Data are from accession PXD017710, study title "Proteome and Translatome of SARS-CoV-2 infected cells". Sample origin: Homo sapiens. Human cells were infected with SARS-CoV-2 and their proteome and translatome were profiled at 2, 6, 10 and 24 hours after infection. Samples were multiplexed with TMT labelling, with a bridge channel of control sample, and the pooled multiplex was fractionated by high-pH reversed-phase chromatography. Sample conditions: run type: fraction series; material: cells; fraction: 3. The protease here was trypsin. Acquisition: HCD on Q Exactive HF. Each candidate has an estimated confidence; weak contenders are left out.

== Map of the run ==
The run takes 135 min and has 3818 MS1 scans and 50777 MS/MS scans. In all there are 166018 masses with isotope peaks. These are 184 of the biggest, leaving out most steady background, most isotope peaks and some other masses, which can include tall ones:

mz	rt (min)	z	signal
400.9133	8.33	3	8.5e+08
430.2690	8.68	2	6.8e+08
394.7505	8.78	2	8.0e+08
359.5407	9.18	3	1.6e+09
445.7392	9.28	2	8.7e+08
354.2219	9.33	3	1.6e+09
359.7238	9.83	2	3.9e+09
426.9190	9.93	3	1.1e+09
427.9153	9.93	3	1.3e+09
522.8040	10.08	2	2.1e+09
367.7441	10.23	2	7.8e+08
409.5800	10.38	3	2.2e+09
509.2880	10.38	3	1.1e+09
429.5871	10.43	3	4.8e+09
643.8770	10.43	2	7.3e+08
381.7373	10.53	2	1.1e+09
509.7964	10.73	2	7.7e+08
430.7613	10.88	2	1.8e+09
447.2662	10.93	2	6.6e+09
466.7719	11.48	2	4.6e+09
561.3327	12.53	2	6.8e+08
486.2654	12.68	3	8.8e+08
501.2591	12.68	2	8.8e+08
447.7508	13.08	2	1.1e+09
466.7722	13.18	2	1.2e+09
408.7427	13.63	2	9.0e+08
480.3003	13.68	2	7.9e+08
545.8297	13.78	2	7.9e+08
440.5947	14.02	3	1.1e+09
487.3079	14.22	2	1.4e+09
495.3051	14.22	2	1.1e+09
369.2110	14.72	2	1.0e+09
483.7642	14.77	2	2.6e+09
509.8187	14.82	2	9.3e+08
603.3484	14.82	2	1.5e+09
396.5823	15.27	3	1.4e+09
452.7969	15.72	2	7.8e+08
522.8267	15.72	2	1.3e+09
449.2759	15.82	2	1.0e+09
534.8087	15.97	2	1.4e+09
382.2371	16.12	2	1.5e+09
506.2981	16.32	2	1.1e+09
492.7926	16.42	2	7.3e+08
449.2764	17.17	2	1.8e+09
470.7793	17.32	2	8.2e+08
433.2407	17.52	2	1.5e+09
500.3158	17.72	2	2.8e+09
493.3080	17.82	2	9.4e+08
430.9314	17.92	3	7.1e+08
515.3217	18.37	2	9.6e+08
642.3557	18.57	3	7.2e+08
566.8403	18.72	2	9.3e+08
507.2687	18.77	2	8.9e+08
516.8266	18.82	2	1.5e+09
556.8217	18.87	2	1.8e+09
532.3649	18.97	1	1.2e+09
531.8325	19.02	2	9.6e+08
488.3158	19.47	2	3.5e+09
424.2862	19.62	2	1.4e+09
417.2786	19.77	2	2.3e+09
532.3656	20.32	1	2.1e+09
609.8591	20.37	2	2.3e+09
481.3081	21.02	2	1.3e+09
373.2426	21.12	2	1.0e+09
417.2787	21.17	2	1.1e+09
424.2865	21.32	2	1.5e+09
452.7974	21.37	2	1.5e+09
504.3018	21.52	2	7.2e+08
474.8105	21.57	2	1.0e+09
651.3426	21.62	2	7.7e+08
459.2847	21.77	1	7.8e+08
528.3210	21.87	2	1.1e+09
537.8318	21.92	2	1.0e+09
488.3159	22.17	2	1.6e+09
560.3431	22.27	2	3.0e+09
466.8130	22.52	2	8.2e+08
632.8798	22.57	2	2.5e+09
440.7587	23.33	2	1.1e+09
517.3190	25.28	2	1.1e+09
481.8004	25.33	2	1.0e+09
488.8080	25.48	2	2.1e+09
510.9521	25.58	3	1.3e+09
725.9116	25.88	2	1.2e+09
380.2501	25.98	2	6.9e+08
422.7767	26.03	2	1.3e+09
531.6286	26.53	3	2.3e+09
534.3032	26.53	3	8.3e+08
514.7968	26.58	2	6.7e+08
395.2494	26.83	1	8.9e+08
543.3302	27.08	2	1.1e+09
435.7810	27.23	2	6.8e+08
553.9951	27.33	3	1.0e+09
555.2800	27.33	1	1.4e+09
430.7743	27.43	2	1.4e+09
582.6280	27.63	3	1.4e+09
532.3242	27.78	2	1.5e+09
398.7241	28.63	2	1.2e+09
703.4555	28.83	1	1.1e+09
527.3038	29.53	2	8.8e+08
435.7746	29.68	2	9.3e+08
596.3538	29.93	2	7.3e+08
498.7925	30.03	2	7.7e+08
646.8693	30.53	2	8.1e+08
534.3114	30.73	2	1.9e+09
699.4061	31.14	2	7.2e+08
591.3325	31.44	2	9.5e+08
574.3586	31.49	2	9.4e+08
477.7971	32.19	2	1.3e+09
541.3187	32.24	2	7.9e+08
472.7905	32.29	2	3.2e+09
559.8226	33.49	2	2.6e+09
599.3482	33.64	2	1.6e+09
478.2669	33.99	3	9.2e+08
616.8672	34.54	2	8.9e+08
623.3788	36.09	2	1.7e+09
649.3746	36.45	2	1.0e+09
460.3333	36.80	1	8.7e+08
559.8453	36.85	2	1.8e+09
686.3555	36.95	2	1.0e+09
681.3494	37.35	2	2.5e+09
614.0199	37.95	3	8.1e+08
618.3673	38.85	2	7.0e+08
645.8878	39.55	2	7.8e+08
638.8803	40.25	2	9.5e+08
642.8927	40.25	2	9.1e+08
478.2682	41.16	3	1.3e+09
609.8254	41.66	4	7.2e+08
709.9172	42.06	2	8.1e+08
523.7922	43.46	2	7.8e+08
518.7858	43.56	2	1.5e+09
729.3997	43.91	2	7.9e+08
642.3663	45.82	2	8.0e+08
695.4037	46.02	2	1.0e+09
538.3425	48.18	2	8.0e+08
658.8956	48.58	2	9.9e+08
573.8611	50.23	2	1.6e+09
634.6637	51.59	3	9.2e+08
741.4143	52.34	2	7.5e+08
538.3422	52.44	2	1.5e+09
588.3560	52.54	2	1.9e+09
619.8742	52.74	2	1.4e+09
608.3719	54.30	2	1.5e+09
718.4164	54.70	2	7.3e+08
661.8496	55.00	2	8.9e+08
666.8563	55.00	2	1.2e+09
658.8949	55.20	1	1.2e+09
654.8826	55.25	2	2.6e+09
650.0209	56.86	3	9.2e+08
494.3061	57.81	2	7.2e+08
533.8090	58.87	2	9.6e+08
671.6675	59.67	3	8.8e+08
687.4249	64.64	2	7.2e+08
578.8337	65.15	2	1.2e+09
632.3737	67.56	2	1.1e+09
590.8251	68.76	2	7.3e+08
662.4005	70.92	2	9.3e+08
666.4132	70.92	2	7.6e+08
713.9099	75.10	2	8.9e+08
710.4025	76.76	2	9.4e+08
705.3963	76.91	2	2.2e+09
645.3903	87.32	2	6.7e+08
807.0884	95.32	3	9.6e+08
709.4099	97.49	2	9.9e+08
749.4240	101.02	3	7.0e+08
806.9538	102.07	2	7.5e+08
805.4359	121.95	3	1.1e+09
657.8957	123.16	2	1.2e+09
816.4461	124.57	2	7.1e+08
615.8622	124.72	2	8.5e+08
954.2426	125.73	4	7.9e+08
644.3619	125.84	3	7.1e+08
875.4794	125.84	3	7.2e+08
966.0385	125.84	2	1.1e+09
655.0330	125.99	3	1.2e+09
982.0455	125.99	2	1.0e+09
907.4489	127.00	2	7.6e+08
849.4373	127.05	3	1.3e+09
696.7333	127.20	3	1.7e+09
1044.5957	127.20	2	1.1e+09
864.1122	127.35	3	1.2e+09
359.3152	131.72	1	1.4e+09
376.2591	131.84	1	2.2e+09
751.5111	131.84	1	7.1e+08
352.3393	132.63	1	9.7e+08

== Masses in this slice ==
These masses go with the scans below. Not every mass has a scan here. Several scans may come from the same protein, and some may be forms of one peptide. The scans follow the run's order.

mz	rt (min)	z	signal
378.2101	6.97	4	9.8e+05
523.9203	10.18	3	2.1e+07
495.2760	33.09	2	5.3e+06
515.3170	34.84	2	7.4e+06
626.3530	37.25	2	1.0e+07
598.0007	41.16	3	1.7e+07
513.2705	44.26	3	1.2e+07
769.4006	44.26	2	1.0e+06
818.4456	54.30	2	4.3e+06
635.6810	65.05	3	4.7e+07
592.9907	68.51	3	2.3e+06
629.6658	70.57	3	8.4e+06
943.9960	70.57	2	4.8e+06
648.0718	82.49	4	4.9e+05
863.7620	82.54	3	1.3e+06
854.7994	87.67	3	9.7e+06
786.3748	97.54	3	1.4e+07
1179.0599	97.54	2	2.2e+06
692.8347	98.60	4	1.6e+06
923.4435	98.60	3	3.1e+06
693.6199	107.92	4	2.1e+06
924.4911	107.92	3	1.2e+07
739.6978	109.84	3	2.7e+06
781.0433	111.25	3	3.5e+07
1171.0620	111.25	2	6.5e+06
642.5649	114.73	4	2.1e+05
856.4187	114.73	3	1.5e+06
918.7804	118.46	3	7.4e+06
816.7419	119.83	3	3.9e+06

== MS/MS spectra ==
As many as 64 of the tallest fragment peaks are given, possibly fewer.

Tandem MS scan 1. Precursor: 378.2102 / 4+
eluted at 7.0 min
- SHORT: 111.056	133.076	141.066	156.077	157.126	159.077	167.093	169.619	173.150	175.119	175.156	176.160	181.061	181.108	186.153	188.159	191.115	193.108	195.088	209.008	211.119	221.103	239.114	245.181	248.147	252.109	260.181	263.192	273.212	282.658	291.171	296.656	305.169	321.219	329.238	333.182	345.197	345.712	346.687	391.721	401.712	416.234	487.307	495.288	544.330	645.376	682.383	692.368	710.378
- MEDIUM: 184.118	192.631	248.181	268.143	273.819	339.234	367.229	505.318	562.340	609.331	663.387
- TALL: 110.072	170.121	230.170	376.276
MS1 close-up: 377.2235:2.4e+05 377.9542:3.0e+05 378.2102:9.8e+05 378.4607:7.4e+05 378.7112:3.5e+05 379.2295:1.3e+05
Annotated peaks: 376.276 = y1 | 505.318 = y2 | 562.340 = y3 | 663.387 = y4 | 367.229 = b1 | 184.118 = b1(2+) | 495.288 = b2 | 248.147 = b2(2+) | 609.331 = b3 | 305.169 = b3(2+) | 710.378 = b4 | 487.307 = y2-18 | 544.330 = y3-18 | 645.376 = y4-18 | 391.721 = y5-18(2+) | 296.656 = b3-17(2+) | 692.368 = b4-18 | 346.687 = b4-18(2+) | 339.234 = a1 | 682.383 = a4 | 141.066 = int TG-18 | 159.077 = int TG | 211.119 = int TH-28 | 221.103 = int TH-18 | 239.114 = int TH | 110.072 = imm. H | 230.170 = intact tag
Putative IDs: {"(+229.16)-HQNTHTGEK(+229.16)": "firm"}

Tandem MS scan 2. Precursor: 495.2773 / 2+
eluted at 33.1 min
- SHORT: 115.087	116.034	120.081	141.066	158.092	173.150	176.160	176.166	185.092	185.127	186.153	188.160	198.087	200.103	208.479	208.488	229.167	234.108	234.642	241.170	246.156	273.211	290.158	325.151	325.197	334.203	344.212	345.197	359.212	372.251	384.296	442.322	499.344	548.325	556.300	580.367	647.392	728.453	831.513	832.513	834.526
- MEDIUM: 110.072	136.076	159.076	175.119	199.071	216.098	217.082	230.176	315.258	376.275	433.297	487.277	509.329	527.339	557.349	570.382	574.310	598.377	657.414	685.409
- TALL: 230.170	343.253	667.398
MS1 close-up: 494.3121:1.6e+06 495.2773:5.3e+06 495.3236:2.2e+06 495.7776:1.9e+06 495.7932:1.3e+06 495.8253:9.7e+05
Annotated peaks: 234.108 = y2 | 343.253 = b1 | 527.339 = b3 | 598.377 = b4 | 685.409 = b5 | 216.098 = y2-18 | 217.082 = y2-17 | 509.329 = b3-18 | 580.367 = b4-18 | 667.398 = b5-18 | 315.258 = a1 | 499.344 = a3 | 570.382 = a4 | 657.414 = a5 | 230.170 = intact tag
Putative IDs: {"(+229.16)-LPSASAQS": "good"}

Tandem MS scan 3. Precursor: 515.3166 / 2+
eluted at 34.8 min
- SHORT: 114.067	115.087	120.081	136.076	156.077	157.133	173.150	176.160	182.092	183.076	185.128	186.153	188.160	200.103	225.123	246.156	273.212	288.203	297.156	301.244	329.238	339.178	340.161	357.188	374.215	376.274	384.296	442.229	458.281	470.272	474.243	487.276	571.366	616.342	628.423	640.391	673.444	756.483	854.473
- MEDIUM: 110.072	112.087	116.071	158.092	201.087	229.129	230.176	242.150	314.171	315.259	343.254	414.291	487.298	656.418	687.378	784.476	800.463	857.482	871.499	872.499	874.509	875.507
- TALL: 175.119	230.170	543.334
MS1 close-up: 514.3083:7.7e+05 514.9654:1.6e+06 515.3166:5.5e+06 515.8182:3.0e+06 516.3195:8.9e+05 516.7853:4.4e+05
Annotated peaks: 175.119 = y1 | 246.156 = y2 | 374.215 = y3 | 487.298 = y4 | 616.342 = y5 | 687.378 = y6 | 343.254 = b1 | 414.291 = b2 | 543.334 = b3 | 656.418 = b4 | 784.476 = b5 | 158.092 = y1-17 | 229.129 = y2-17 | 357.188 = y3-17 | 470.272 = y4-17 | 315.259 = a1 | 628.423 = a4 | 756.483 = a5 | 183.076 = int AE-18 | 200.103 = int QA | 201.087 = int AE | 242.150 = int IQ | 314.171 = int AEI | 442.229 = int AEIQ | 112.087 = imm. R-17 | 230.170 = intact tag
Putative IDs: {"(+229.16)-IAEIQAR": "firm"}

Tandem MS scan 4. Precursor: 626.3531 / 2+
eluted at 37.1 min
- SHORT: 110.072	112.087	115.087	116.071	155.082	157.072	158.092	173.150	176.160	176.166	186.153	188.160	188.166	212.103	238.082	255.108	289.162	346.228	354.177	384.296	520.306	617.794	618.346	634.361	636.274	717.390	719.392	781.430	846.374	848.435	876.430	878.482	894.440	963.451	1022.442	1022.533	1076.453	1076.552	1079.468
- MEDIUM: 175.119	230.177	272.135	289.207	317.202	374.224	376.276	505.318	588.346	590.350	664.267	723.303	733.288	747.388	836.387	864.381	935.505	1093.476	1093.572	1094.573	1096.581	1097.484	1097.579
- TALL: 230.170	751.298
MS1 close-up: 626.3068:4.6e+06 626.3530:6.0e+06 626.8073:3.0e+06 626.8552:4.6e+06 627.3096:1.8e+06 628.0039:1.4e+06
Annotated peaks: 376.276 = y1 | 505.318 = y2 | 634.361 = y3 | 781.430 = y4 | 878.482 = y5 | 935.505 = y6 | 317.202 = b1 | 374.224 = b2 | 618.346 = b4 | 747.388 = b5 | 876.430 = b6 | 289.207 = a1 | 346.228 = a2 | 590.350 = a4 | 719.392 = a5 | 848.435 = a6 | 230.170 = intact tag
Putative IDs: {"(+229.16)-SGPFEEK(+229.16)": "firm"}

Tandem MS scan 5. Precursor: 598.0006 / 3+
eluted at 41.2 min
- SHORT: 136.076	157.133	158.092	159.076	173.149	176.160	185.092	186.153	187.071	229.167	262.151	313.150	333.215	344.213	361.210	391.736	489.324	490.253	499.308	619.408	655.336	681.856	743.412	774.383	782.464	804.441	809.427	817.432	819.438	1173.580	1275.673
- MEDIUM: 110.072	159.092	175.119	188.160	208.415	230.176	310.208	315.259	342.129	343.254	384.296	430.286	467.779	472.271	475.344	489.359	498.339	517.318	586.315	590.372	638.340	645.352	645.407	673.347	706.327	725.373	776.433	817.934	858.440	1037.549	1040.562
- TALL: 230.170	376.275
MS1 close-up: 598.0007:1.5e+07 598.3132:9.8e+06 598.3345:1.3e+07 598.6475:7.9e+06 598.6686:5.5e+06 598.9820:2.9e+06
Annotated peaks: 175.119 = y1 | 619.408 = y3 | 310.208 = y3(2+) | 467.779 = y6(2+) | 1275.673 = y9 | 638.340 = y9(2+) | 681.856 = y10(2+) | 725.373 = y11(2+) | 343.254 = b1 | 430.286 = b2 | 517.318 = b3 | 743.412 = b5 | 858.440 = b6 | 1173.580 = b9 | 158.092 = y1-17 | 804.441 = y5-17 | 673.347 = y10-17(2+) | 499.308 = b3-18 | 315.259 = a1 | 489.324 = a3 | 342.129 = int PED | 230.170 = intact tag
Putative IDs: {"(+229.16)-ISSPEDISDSK(+229.16)R": "firm"}

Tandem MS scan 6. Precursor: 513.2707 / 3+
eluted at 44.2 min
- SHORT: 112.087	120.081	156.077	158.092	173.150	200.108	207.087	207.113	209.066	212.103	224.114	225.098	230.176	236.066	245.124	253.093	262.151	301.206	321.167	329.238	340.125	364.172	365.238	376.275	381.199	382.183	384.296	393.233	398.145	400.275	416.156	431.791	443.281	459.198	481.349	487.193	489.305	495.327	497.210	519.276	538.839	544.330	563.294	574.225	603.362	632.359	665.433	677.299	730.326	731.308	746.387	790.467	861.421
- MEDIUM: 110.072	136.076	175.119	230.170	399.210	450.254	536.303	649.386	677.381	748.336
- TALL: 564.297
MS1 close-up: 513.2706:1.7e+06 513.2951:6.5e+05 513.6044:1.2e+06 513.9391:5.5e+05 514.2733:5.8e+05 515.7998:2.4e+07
Annotated peaks: 175.119 = y1 | 262.151 = y2 | 399.210 = y3 | 200.108 = y3(2+) | 677.299 = y5 | 748.336 = y6 | 861.421 = y7 | 393.233 = b1 | 450.254 = b2 | 564.297 = b3 | 677.381 = b4 | 790.467 = b5 | 158.092 = y1-17 | 245.124 = y2-17 | 381.199 = y3-18 | 382.183 = y3-17 | 497.210 = y4-17 | 730.326 = y6-18 | 731.308 = y6-17 | 365.238 = a1 | 536.303 = a3 | 649.386 = a4 | 207.087 = int HS-18 | 225.098 = int HS | 253.093 = int DH | 340.125 = int DHS | 416.156 = int YDH | 487.193 = int AYDH | 110.072 = imm. H | 112.087 = imm. R-17 | 136.076 = imm. Y | 230.170 = intact tag
Putative IDs: {"(+229.16)-YGNIIAYDHSR": "firm"}

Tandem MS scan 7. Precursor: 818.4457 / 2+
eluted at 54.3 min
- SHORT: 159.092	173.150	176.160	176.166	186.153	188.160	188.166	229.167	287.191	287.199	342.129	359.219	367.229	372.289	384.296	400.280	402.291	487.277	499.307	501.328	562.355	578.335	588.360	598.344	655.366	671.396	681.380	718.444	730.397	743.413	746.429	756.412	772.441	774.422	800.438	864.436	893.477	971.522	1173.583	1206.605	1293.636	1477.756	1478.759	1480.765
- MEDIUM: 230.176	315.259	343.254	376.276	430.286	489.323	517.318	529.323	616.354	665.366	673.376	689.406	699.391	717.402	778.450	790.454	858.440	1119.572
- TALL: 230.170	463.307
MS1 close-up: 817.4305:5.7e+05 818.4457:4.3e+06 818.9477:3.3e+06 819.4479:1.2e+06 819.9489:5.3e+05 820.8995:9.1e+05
Against scan 5, the neutral mass is about 156.10 Da lighter. The peaks in common include scan 5's b1, b2, b3, b5, b6 and b9. Shifted by that mass: that scan's y3 to 463.307 (y2 here), y9 to 1119.572 (y8 here).
Annotated peaks: 376.276 = y1 | 463.307 = y2 | 578.335 = y3 | 665.366 = y4 | 778.450 = y5 | 893.477 = y6 | 1119.572 = y8 | 1206.605 = y9 | 1293.636 = y10 | 343.254 = b1 | 430.286 = b2 | 517.318 = b3 | 743.413 = b5 | 858.440 = b6 | 971.522 = b7 | 1173.583 = b9 | 499.307 = b3-18 | 315.259 = a1 | 402.291 = a2 | 489.323 = a3 | 342.129 = int PED | 230.170 = intact tag
Putative IDs: {"(+229.16)-ISSPEDISDSK(+229.16)": "firm"}

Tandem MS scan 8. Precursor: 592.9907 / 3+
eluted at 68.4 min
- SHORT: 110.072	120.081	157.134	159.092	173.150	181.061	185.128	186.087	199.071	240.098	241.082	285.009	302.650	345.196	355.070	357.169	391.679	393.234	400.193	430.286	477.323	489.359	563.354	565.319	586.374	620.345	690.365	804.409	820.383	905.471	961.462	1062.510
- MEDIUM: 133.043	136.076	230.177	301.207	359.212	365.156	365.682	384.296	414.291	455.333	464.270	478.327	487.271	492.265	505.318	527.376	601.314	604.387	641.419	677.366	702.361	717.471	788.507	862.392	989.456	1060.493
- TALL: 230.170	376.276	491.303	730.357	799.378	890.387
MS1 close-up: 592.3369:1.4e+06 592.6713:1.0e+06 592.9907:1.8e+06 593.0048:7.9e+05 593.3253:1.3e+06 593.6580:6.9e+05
Annotated peaks: 376.276 = y1 | 491.303 = y2 | 604.387 = y3 | 717.471 = y4 | 788.507 = y5 | 359.212 = b1 | 487.271 = b2 | 601.314 = b3 | 730.357 = b4 | 890.387 = b5 | 989.456 = b6 | 1060.493 = b7 | 586.374 = y3-18 | 702.361 = a4 | 862.392 = a5 | 961.462 = a6 | 133.043 = imm. C(cam) | 230.170 = intact tag
Putative IDs: {"(+229.16)-EQNEC(+57.02)VALLDK(+229.16)": "firm"}

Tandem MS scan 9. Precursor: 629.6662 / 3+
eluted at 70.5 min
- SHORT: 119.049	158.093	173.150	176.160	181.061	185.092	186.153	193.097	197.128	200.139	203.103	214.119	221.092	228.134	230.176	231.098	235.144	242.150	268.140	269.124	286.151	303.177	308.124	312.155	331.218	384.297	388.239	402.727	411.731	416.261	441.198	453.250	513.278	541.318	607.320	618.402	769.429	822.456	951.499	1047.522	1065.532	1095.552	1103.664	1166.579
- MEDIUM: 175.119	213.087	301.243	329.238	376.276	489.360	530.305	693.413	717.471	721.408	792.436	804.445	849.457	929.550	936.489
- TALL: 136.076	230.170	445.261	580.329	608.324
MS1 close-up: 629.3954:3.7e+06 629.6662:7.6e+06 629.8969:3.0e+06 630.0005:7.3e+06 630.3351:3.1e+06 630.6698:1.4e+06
Annotated peaks: 175.119 = y1 | 303.177 = y2 | 416.261 = y3 | 530.305 = y4 | 792.436 = y6 | 849.457 = y7 | 936.489 = y8 | 1065.532 = y9 | 1166.579 = y10 | 331.218 = b1 | 388.239 = b2 | 445.261 = b3 | 608.324 = b4 | 721.408 = b5 | 822.456 = b6 | 951.499 = b7 | 1095.552 = b9 | 158.093 = y1-17 | 286.151 = y2-17 | 513.278 = y4-17 | 1047.522 = y9-18 | 804.445 = b6-18 | 580.329 = a4 | 693.413 = a5 | 193.097 = int GY-28 | 200.139 = int NL-28 | 203.103 = int TE-28 | 213.087 = int TE-18 | 214.119 = int VN | 221.092 = int GY | 228.134 = int NL | 231.098 = int TE | 242.150 = int LQ | 308.124 = int SGY | 136.076 = imm. Y | 230.170 = intact tag
Putative IDs: {"(+229.16)-TGGYLTESGYVNLQR": "firm"}
Another precursor seems to contribute: (+229.16)-VPDVELK(+229.16) [z=2] - 376.276 = y1 | 489.360 = y2 | 541.318 = b3 | 618.402 = y3 | 717.471 = y4 | 769.429 = b5 | 929.550 = y6

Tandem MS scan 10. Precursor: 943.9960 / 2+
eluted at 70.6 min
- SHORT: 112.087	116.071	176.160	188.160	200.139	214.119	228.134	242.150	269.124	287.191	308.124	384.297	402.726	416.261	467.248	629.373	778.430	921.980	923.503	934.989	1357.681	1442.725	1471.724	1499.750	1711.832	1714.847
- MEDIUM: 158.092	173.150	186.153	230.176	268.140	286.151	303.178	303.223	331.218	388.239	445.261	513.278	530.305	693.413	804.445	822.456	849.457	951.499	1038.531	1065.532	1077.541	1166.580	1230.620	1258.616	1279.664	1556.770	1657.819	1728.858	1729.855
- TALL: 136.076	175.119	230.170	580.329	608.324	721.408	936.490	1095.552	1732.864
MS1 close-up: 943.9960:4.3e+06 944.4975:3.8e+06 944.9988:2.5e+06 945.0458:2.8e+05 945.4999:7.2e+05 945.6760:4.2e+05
The same neutral mass as scan 9, in a different charge state and at about the same time. Recurring here: that scan's y1, y2, y3, y4, y7, y8, y9 and y10.
Annotated peaks: 175.119 = y1 | 303.178 = y2 | 416.261 = y3 | 530.305 = y4 | 629.373 = y5 | 849.457 = y7 | 936.490 = y8 | 1065.532 = y9 | 1166.580 = y10 | 1279.664 = y11 | 1442.725 = y12 | 1499.750 = y13 | 1556.770 = y14 | 331.218 = b1 | 388.239 = b2 | 445.261 = b3 | 608.324 = b4 | 721.408 = b5 | 822.456 = b6 | 951.499 = b7 | 1038.531 = b8 | 1095.552 = b9 | 1258.616 = b10 | 1357.681 = b11 | 1471.724 = b12 | 158.092 = y1-17 | 286.151 = y2-17 | 513.278 = y4-17 | 804.445 = b6-18 | 1077.541 = b9-18 | 303.223 = a1 | 580.329 = a4 | 693.413 = a5 | 923.503 = a7 | 1230.620 = a10 | 934.989 = p-18(2+) | 200.139 = int NL-28 | 214.119 = int VN | 228.134 = int NL | 242.150 = int LQ | 308.124 = int SGY | 112.087 = imm. R-17 | 136.076 = imm. Y | 230.170 = intact tag
Putative IDs: {"(+229.16)-TGGYLTESGYVNLQR": "firm"}

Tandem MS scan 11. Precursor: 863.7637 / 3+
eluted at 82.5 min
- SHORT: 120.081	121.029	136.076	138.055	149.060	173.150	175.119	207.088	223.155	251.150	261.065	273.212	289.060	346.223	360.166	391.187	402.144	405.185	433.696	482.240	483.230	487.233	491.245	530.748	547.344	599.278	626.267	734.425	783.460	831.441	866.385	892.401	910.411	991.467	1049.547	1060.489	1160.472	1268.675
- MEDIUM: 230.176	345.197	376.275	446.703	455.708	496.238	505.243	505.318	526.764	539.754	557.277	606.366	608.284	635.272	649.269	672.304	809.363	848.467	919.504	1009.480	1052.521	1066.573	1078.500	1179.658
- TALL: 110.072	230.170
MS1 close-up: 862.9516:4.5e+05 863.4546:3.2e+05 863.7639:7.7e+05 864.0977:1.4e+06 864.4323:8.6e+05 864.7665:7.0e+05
Annotated peaks: 376.275 = y1 | 505.318 = y2 | 606.366 = y3 | 734.425 = y4 | 848.467 = y5 | 919.504 = y6 | 1066.573 = y7 | 1179.658 = y8 | 345.197 = b1 | 557.277 = b3 | 672.304 = b4 | 809.363 = b5 | 405.185 = b5(2+) | 910.411 = b6 | 455.708 = b6(2+) | 1009.480 = b7 | 505.243 = b7(2+) | 1160.472 = b8 | 649.269 = b9(2+) | 831.441 = y5-17 | 1049.547 = y7-17 | 892.401 = b6-18 | 446.703 = b6-18(2+) | 991.467 = b7-18 | 496.238 = b7-18(2+) | 223.155 = int HL-28 | 251.150 = int HL | 261.065 = int C(+47.98)H-28 | 289.060 = int C(+47.98)H | 402.144 = int C(+47.98)HL | 110.072 = imm. H | 120.081 = imm. F | 230.170 = intact tag
Putative IDs: {"(+229.16)-DPDDHTVC(+47.98)HLLFANQTEK(+229.16)": "good"}

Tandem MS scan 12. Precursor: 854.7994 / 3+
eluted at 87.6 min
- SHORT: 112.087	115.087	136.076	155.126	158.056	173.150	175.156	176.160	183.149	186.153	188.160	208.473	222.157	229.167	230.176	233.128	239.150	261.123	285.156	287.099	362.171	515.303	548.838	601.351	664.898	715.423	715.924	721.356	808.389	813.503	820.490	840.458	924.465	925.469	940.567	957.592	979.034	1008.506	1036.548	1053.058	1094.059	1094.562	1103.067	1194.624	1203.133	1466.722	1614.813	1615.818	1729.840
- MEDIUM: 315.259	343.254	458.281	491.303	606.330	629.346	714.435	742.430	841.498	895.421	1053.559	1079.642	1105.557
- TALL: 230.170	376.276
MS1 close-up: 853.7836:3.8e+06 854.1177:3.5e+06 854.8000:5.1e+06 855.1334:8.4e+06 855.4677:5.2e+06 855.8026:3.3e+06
Annotated peaks: 376.276 = y1 | 491.303 = y2 | 606.330 = y3 | 721.356 = y4 | 808.389 = y5 | 895.421 = y6 | 1008.506 = y7 | 1105.557 = y8 | 1466.722 = y11 | 1053.058 = y17(2+) | 343.254 = b1 | 458.281 = b2 | 515.303 = b3 | 629.346 = b4 | 742.430 = b5 | 841.498 = b6 | 940.567 = b7 | 548.838 = b8(2+) | 979.034 = b16(2+) | 1036.548 = b17(2+) | 1094.059 = b18(2+) | 1079.642 = b8-17 | 315.259 = a1 | 601.351 = a4 | 714.435 = a5 | 813.503 = a6 | 233.128 = int PY-28 | 261.123 = int PY | 285.156 = int GNL | 287.099 = int DGN | 362.171 = int PYT | 112.087 = imm. R-17 | 136.076 = imm. Y | 230.170 = intact tag | 1053.559 = y17(2+) iso1 | 1094.562 = b18(2+) iso1
Putative IDs: {"(+229.16)-IDGNLVVRPYTPISSDDDK(+229.16)": "firm"}

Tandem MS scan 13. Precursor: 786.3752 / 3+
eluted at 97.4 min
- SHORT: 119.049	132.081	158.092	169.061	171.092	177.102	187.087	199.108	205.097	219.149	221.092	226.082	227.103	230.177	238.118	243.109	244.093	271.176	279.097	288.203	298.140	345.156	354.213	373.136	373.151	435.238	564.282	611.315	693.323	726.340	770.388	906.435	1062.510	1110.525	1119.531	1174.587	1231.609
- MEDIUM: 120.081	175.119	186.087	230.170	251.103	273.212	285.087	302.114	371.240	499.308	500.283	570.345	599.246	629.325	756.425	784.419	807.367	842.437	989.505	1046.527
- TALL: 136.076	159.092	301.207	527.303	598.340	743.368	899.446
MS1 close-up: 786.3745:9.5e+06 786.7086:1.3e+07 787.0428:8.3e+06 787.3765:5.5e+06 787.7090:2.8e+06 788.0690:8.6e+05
Annotated peaks: 175.119 = y1 | 288.203 = y2 | 435.238 = y3 | 564.282 = y4 | 693.323 = y5 | 807.367 = y6 | 906.435 = y7 | 1110.525 = y9 | 301.207 = b1 | 527.303 = b3 | 598.340 = b4 | 784.419 = b5 | 899.446 = b6 | 1062.510 = b7 | 1119.531 = b8 | 158.092 = y1-17 | 271.176 = y2-17 | 371.240 = y3-64 | 500.283 = y4-64 | 629.325 = y5-64 | 743.368 = y6-64 | 842.437 = y7-64 | 989.505 = y8-64 | 1046.527 = y9-64 | 1174.587 = y10-64 | 1231.609 = y11-64 | 273.212 = a1 | 499.308 = a3 | 570.345 = a4 | 756.425 = a5 | 177.102 = int GF-28 | 186.087 = int GQ | 199.108 = int PE-28 | 205.097 = int GF | 221.092 = int YG | 226.082 = int NE-18 | 227.103 = int PE | 243.109 = int GQG | 244.093 = int NE | 251.103 = int DY-28 | 279.097 = int DY | 298.140 = int PEA | 302.114 = int WD | 373.136 = int NEE | 373.151 = int AWD | 599.246 = int PEAWD | 120.081 = imm. F | 136.076 = imm. Y | 159.092 = imm. W | 230.170 = intact tag
Putative IDs: {"(+229.16)-APEAWDYGQGFVNEEM(+15.99)IR": "firm"}

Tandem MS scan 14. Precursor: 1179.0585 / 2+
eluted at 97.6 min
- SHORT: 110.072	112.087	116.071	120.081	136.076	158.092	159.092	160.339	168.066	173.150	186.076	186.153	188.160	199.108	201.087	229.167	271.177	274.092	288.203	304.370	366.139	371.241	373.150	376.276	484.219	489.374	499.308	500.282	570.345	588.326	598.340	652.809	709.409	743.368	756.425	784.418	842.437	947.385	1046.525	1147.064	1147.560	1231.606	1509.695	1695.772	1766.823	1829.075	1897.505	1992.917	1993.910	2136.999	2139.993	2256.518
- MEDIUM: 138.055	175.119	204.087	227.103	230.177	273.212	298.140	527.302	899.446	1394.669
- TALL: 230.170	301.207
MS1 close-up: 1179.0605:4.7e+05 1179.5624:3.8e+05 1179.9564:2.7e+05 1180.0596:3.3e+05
The same neutral mass as scan 13, in a different charge state and at about the same time. Recurring here: scan 13's b1, b3, b4, b5, b6, y1 and y2.
Annotated peaks: 175.119 = y1 | 288.203 = y2 | 301.207 = b1 | 527.302 = b3 | 598.340 = b4 | 784.418 = b5 | 899.446 = b6 | 158.092 = y1-17 | 271.177 = y2-17 | 371.241 = y3-64 | 500.282 = y4-64 | 743.368 = y6-64 | 842.437 = y7-64 | 1046.525 = y9-64 | 1231.606 = y11-64 | 1394.669 = y12-64 | 1509.695 = y13-64 | 1695.772 = y14-64 | 1766.823 = y15-64 | 1992.917 = y17-64 | 273.212 = a1 | 499.308 = a3 | 570.345 = a4 | 756.425 = a5 | 1147.064 = p-64(2+) | 298.140 = int PEA | 373.150 = int AWD | 484.219 = int PEAW | 112.087 = imm. R-17 | 120.081 = imm. F | 136.076 = imm. Y | 159.092 = imm. W | 230.170 = intact tag | 1147.560 = p-64(2+) iso1 | 1993.910 = y17-64 iso1
Putative IDs: {"(+229.16)-APEAWDYGQGFVNEEM(+15.99)IR": "good"}

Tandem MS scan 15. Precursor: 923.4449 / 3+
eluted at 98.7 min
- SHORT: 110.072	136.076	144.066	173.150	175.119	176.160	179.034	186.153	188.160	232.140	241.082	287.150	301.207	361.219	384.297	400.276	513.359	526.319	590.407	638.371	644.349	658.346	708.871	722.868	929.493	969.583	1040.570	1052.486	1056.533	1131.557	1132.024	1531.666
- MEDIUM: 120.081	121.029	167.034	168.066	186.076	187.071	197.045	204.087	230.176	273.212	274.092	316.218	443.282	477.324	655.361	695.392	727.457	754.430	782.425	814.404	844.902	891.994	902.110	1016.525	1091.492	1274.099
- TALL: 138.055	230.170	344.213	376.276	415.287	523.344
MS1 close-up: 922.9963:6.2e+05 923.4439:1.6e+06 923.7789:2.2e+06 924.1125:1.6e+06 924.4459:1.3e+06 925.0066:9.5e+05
Annotated peaks: 376.276 = y1 | 523.344 = y2 | 638.371 = y3 | 695.392 = y4 | 782.425 = y5 | 929.493 = y6 | 1016.525 = y7 | 1131.557 = y8 | 344.213 = b1 | 443.282 = b2 | 526.319 = b3-64 | 655.361 = b4-64 | 754.430 = b5-64 | 316.218 = a1 | 415.287 = a2 | 902.110 = p-64(3+) | 120.081 = imm. F | 230.170 = intact tag
Putative IDs: {"(+229.16)-NVM(+15.99)EVFREEEEDSFSGDFK(+229.16)": "firm"}

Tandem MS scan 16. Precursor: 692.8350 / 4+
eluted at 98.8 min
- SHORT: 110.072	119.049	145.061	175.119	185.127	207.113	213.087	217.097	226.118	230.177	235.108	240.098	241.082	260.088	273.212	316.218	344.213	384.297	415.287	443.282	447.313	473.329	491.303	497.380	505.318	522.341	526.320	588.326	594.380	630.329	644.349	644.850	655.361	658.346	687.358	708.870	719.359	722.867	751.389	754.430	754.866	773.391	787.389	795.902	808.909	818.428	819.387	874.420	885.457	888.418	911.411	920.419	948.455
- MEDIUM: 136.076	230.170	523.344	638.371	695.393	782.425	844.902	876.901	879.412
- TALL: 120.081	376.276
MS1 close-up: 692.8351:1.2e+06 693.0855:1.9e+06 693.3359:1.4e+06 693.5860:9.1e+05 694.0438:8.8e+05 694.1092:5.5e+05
The same neutral mass as scan 15, at another charge and at about the same time. Shared peaks include that scan's b1, b2, y1, y2, y3, y4 and y5.
Annotated peaks: 376.276 = y1 | 523.344 = y2 | 638.371 = y3 | 695.393 = y4 | 782.425 = y5 | 344.213 = b1 | 443.282 = b2 | 719.359 = b4 | 818.428 = b5 | 754.866 = b10(2+) | 819.387 = b11(2+) | 876.901 = b12(2+) | 920.419 = b13(2+) | 526.320 = b3-64 | 655.361 = b4-64 | 754.430 = b5-64 | 911.411 = b13-18(2+) | 316.218 = a1 | 415.287 = a2 | 145.061 = int SG | 207.113 = int SF-28 | 217.097 = int SF-18 | 235.108 = int SF | 260.088 = int SGD | 120.081 = imm. F | 230.170 = intact tag
Putative IDs: {"(+229.16)-NVM(+15.99)EVFREEEEDSFSGDFK(+229.16)": "firm"}

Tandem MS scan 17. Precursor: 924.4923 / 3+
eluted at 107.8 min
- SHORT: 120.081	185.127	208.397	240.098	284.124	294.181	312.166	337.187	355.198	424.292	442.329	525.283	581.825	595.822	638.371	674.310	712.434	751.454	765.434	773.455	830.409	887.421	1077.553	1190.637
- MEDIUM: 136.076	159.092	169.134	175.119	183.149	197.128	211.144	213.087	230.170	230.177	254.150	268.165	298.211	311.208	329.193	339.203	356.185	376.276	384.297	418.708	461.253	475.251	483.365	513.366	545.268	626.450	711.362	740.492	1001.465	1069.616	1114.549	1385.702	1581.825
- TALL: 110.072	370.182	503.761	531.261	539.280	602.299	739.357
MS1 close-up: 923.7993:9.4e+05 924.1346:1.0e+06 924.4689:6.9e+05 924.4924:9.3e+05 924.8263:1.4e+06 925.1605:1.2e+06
Annotated peaks: 175.119 = y1 | 329.193 = y3 | 545.268 = y5 | 674.310 = y6 | 887.421 = y8 | 1001.465 = y9 | 1114.549 = y10 | 1385.702 = y13 | 1581.825 = y15 | 531.261 = b3 | 602.299 = b4 | 739.357 = b5 | 370.182 = b5(2+) | 418.708 = b6(2+) | 475.251 = b7(2+) | 503.761 = b8(2+) | 1077.553 = b9 | 539.280 = b9(2+) | 1190.637 = b10 | 595.822 = b10(2+) | 312.166 = y3-17 | 711.362 = a5 | 169.134 = int PV-28 | 183.149 = int PL-28 | 185.127 = int AL | 197.128 = int PV | 211.144 = int PL | 254.150 = int PVG | 268.165 = int PLG | 284.124 = int EPG | 339.203 = int PLGA | 355.198 = int PVGT | 110.072 = imm. H | 230.170 = intact tag
Putative IDs: {"(+229.16)-EGDAHPLGALPVGTLINNVESEPGR": "firm"}

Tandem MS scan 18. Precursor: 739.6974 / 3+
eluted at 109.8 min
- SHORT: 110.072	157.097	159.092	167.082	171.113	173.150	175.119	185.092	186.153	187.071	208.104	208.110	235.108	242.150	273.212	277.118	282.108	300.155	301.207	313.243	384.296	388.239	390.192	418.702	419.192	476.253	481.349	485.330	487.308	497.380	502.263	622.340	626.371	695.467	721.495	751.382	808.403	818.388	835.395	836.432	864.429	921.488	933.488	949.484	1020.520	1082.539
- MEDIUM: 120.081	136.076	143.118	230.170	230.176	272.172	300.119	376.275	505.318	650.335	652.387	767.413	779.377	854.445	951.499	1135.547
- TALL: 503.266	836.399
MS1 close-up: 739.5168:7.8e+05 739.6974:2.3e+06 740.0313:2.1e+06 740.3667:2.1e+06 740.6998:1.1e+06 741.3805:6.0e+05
Annotated peaks: 376.275 = y1 | 505.318 = y2 | 652.387 = y3 | 767.413 = y4 | 854.445 = y5 | 951.499 = y6 | 476.253 = y6(2+) | 1082.539 = y7 | 301.207 = b1 | 388.239 = b2 | 503.266 = b3 | 650.335 = b4 | 779.377 = b5 | 836.399 = b6 | 949.484 = b7 | 1020.520 = b8 | 1135.547 = b9 | 487.308 = y2-18 | 836.432 = y5-18 | 933.488 = y6-18 | 818.388 = b6-18 | 273.212 = a1 | 622.340 = a4 | 751.382 = a5 | 808.403 = a6 | 921.488 = a7 | 143.118 = int GI-28 | 157.097 = int PS-28 | 167.082 = int PS-18 | 171.113 = int GI | 185.092 = int PS | 187.071 = int EG | 242.150 = int GIA | 277.118 = int FE | 282.108 = int PSD-18 | 300.119 = int PSD | 300.155 = int EGI | 120.081 = imm. F | 230.170 = intact tag
Putative IDs: {"(+229.16)-ASDFEGIADMPSDFEK(+229.16)": "firm"}

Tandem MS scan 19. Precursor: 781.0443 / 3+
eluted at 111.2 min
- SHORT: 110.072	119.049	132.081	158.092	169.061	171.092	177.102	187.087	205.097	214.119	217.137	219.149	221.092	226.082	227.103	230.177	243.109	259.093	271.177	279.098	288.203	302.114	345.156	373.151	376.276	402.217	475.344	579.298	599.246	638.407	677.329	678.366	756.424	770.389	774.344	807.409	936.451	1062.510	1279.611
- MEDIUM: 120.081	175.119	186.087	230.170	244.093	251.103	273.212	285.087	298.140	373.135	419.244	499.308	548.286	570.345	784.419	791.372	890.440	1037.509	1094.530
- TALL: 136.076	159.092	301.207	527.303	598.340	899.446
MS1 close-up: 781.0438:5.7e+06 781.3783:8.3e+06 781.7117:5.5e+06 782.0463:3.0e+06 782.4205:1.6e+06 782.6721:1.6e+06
Compared with scan 14, this peptide measures about 15.99 Da lighter. Shared peaks include scan 14's b1, b3, b4, b5, b6, y1 and y2.
Annotated peaks: 175.119 = y1 | 288.203 = y2 | 419.244 = y3 | 548.286 = y4 | 677.329 = y5 | 791.372 = y6 | 890.440 = y7 | 1037.509 = y8 | 1094.530 = y9 | 1279.611 = y11 | 301.207 = b1 | 527.303 = b3 | 598.340 = b4 | 784.419 = b5 | 899.446 = b6 | 1062.510 = b7 | 158.092 = y1-17 | 271.177 = y2-17 | 402.217 = y3-17 | 774.344 = y6-17 | 273.212 = a1 | 499.308 = a3 | 570.345 = a4 | 756.424 = a5 | 177.102 = int GF-28 | 186.087 = int GQ | 205.097 = int GF | 214.119 = int VN | 221.092 = int YG | 226.082 = int NE-18 | 227.103 = int PE | 243.109 = int GQG | 244.093 = int NE | 251.103 = int DY-28 | 259.093 = int EE | 279.098 = int DY | 298.140 = int PEA | 302.114 = int WD | 373.135 = int NEE | 373.151 = int AWD | 599.246 = int PEAWD | 120.081 = imm. F | 136.076 = imm. Y | 159.092 = imm. W | 230.170 = intact tag
Putative IDs: {"(+229.16)-APEAWDYGQGFVNEEMIR": "firm"}

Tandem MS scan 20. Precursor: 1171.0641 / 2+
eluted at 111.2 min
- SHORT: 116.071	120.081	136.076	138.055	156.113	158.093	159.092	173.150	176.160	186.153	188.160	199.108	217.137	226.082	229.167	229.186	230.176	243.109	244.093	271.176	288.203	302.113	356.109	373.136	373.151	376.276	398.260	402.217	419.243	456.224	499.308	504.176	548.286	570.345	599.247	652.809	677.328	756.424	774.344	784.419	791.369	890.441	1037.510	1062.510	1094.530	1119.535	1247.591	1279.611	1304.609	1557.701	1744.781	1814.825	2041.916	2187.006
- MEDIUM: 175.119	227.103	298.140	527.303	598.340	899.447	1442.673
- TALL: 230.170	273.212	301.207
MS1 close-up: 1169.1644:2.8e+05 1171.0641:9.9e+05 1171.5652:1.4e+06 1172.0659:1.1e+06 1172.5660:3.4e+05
Same neutral mass as scan 19, in a different charge state and at about the same time. Recurring here: scan 19's y3, y4, y5, y6, y7, y8, y9 and y11.
Annotated peaks: 175.119 = y1 | 288.203 = y2 | 419.243 = y3 | 548.286 = y4 | 677.328 = y5 | 791.369 = y6 | 890.441 = y7 | 1037.510 = y8 | 1094.530 = y9 | 1279.611 = y11 | 1442.673 = y12 | 1557.701 = y13 | 1814.825 = y15 | 301.207 = b1 | 398.260 = b2 | 527.303 = b3 | 598.340 = b4 | 784.419 = b5 | 899.447 = b6 | 1062.510 = b7 | 1119.535 = b8 | 1247.591 = b9 | 1304.609 = b10 | 158.093 = y1-17 | 271.176 = y2-17 | 402.217 = y3-17 | 774.344 = y6-17 | 273.212 = a1 | 499.308 = a3 | 570.345 = a4 | 756.424 = a5 | 199.108 = int PE-28 | 226.082 = int NE-18 | 227.103 = int PE | 243.109 = int GQG | 244.093 = int NE | 298.140 = int PEA | 302.113 = int WD | 373.136 = int NEE | 373.151 = int AWD | 504.176 = int NEEM | 599.247 = int PEAWD | 120.081 = imm. F | 136.076 = imm. Y | 159.092 = imm. W | 230.170 = intact tag
Putative IDs: {"(+229.16)-APEAWDYGQGFVNEEMIR": "firm"}

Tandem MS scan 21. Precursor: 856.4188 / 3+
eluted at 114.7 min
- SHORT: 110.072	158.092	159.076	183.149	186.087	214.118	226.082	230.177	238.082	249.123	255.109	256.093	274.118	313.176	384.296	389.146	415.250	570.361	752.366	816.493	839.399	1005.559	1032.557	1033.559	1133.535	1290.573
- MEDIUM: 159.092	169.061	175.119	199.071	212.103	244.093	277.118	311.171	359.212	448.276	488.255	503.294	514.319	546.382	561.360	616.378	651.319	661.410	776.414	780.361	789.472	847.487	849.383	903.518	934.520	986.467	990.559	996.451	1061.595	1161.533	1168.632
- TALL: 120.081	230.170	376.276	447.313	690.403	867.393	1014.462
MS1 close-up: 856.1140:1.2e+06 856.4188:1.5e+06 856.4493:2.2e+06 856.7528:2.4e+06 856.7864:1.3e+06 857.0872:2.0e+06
Annotated peaks: 376.276 = y1 | 447.313 = y2 | 546.382 = y3 | 661.410 = y4 | 847.487 = y5 | 934.520 = y6 | 1005.559 = y7 | 359.212 = b1 | 488.255 = b2 | 651.319 = b3 | 780.361 = b4 | 867.393 = b5 | 1014.462 = b6 | 1161.533 = b7 | 1290.573 = b8 | 849.383 = b5-18 | 996.451 = b6-18 | 752.366 = a4 | 839.399 = a5 | 986.467 = a6 | 1133.535 = a7 | 158.092 = int GQ-28 | 159.076 = int SA | 186.087 = int GQ | 249.123 = int FE-28 | 274.118 = int SW | 277.118 = int FE | 389.146 = int SWD | 120.081 = imm. F | 159.092 = imm. W | 230.170 = intact tag
Putative IDs: {"(+229.16)-EEYESFFEGQSASWDVAK(+229.16)": "firm"}

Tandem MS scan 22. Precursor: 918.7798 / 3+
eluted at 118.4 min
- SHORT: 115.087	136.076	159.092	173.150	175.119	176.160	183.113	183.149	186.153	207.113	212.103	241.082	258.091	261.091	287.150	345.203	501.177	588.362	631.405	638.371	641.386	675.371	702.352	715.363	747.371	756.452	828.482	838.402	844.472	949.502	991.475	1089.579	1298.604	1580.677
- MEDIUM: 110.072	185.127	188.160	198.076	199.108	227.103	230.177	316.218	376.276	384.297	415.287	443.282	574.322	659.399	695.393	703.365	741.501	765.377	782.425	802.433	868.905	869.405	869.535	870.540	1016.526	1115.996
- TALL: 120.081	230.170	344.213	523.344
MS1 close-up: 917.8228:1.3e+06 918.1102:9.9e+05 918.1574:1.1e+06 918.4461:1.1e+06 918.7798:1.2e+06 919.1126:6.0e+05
Annotated peaks: 376.276 = y1 | 523.344 = y2 | 638.371 = y3 | 695.393 = y4 | 782.425 = y5 | 1016.526 = y7 | 344.213 = b1 | 443.282 = b2 | 574.322 = b3 | 703.365 = b4 | 802.433 = b5 | 949.502 = b6 | 868.905 = b12(2+) | 316.218 = a1 | 415.287 = a2 | 675.371 = a4 | 261.091 = int ME | 120.081 = imm. F | 230.170 = intact tag | 869.405 = b12(2+) iso1
Putative IDs: {"(+229.16)-NVMEVFREEEEDSFSGDFK(+229.16) at M+2": "firm"}

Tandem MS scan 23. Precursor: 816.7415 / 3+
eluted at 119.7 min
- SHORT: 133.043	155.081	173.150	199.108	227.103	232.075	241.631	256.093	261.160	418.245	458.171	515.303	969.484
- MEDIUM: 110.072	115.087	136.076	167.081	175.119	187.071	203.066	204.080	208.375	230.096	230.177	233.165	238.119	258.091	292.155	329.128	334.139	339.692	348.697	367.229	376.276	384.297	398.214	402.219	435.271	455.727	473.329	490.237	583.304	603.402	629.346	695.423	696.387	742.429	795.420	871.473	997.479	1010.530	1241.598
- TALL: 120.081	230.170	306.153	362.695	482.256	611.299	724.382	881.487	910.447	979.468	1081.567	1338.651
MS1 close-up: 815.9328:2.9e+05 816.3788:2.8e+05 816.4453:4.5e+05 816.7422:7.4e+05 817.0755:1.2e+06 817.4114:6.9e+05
Annotated peaks: 175.119 = y1 | 435.271 = y3 | 695.423 = y5 | 881.487 = y7 | 1010.530 = y8 | 1081.567 = y9 | 1241.598 = y10 | 1338.651 = y11 | 367.229 = b1 | 482.256 = b2 | 241.631 = b2(2+) | 611.299 = b3 | 306.153 = b3(2+) | 724.382 = b4 | 362.695 = b4(2+) | 795.420 = b5 | 398.214 = b5(2+) | 910.447 = b6 | 455.727 = b6(2+) | 997.479 = b7 | 418.245 = y3-17 | 979.468 = b7-18 | 490.237 = b7-18(2+) | 583.304 = a3 | 696.387 = a4 | 969.484 = a7 | 187.071 = int AD | 203.066 = int DS | 204.080 = int C(+57.02)A-28 | 230.096 = int PC(+57.02)-28 | 232.075 = int C(+57.02)A | 233.165 = int FI-28 | 258.091 = int PC(+57.02) | 261.160 = int FI | 329.128 = int PC(+57.02)A | 334.139 = int GEF | 458.171 = int PC(+57.02)AE | 110.072 = imm. H | 120.081 = imm. F | 133.043 = imm. C(cam) | 230.170 = intact tag
Putative IDs: {"(+229.16)-HDELADSLPC(+57.02)AEGEFIFLR": "firm"}

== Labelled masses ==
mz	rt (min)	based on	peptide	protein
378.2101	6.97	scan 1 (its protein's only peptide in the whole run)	(+229.16)-HQNTHTGEK(+229.16)	ZNF337 (or a close relative) (rests on one peptide)
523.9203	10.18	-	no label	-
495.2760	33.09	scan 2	(+229.16)-LPSASAQS	MRPL2
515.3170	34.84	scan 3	(+229.16)-IAEIQAR	PTPRK
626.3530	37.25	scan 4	(+229.16)-SGPFEEK(+229.16)	MRPL2
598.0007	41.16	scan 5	(+229.16)-ISSPEDISDSK(+229.16)R	ANKS4B
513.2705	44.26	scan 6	(+229.16)-YGNIIAYDHSR	PTPRK (or a close relative)
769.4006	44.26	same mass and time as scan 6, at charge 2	(+229.16)-YGNIIAYDHSR	PTPRK (or a close relative)
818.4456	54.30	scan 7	(+229.16)-ISSPEDISDSK(+229.16)	ANKS4B
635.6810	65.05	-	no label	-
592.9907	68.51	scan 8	(+229.16)-EQNEC(+57.02)VALLDK(+229.16)	ANKS4B
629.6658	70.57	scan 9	(+229.16)-TGGYLTESGYVNLQR	XRN2
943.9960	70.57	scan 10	(+229.16)-TGGYLTESGYVNLQR	XRN2
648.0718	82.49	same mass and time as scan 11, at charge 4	(+229.16)-DPDDHTVC(+47.98)HLLFANQTEK(+229.16)	CYB5R3
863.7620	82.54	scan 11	(+229.16)-DPDDHTVC(+47.98)HLLFANQTEK(+229.16)	CYB5R3
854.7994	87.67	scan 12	(+229.16)-IDGNLVVRPYTPISSDDDK(+229.16)	CYB5R3
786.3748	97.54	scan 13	(+229.16)-APEAWDYGQGFVNEEM(+15.99)IR	CYB5R3
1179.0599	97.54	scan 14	(+229.16)-APEAWDYGQGFVNEEM(+15.99)IR	CYB5R3
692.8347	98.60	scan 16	(+229.16)-NVM(+15.99)EVFREEEEDSFSGDFK(+229.16)	ANKS4B
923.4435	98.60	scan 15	(+229.16)-NVM(+15.99)EVFREEEEDSFSGDFK(+229.16)	ANKS4B
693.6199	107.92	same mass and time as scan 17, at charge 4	(+229.16)-EGDAHPLGALPVGTLINNVESEPGR	MRPL2
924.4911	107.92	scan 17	(+229.16)-EGDAHPLGALPVGTLINNVESEPGR	MRPL2
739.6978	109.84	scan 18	(+229.16)-ASDFEGIADMPSDFEK(+229.16)	XRN2
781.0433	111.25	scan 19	(+229.16)-APEAWDYGQGFVNEEMIR	CYB5R3
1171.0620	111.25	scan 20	(+229.16)-APEAWDYGQGFVNEEMIR	CYB5R3
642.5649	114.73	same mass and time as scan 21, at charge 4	(+229.16)-EEYESFFEGQSASWDVAK(+229.16)	PTPRK
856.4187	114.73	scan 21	(+229.16)-EEYESFFEGQSASWDVAK(+229.16)	PTPRK
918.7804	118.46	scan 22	(+229.16)-NVMEVFREEEEDSFSGDFK(+229.16) at M+2	ANKS4B
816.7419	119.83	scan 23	(+229.16)-HDELADSLPC(+57.02)AEGEFIFLR	XRN2

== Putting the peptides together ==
- Scans 2, 4 and 17: 3 peptides of Large ribosomal subunit protein uL2m (MRPL2, Q5T653). These scans cover residues 119-125, 178-202 and 298-305 of its 305 residues.
- Scans 3, 6 and 21: 3 peptides of Receptor-type tyrosine-protein phosphatase kappa (PTPRK, Q15262). These scans cover residues 398-404, 889-906 and 916-926 of its 1439 residues. 1 of the peptides could also come from a close relative.
- Scans 5, 7, 8, 15, 16 and 22: 4 peptides of Ankyrin repeat and SAM domain-containing protein 4B (ANKS4B, Q8N8V4). These scans cover residues 109-119, 229-247 and 281-292 of its 417 residues.
- Scans 9, 10, 18 and 23: 3 peptides of 5'-3' exoribonuclease 2 (XRN2, Q9H0D6). These scans cover residues 287-305, 374-388 and 572-587 of its 950 residues.
- Scans 11, 12, 13, 14, 19 and 20: 3 peptides of NADH-cytochrome b5 reductase 3 (CYB5R3, P00387). These scans cover residues 85-103, 197-214 and 242-259 of its 301 residues.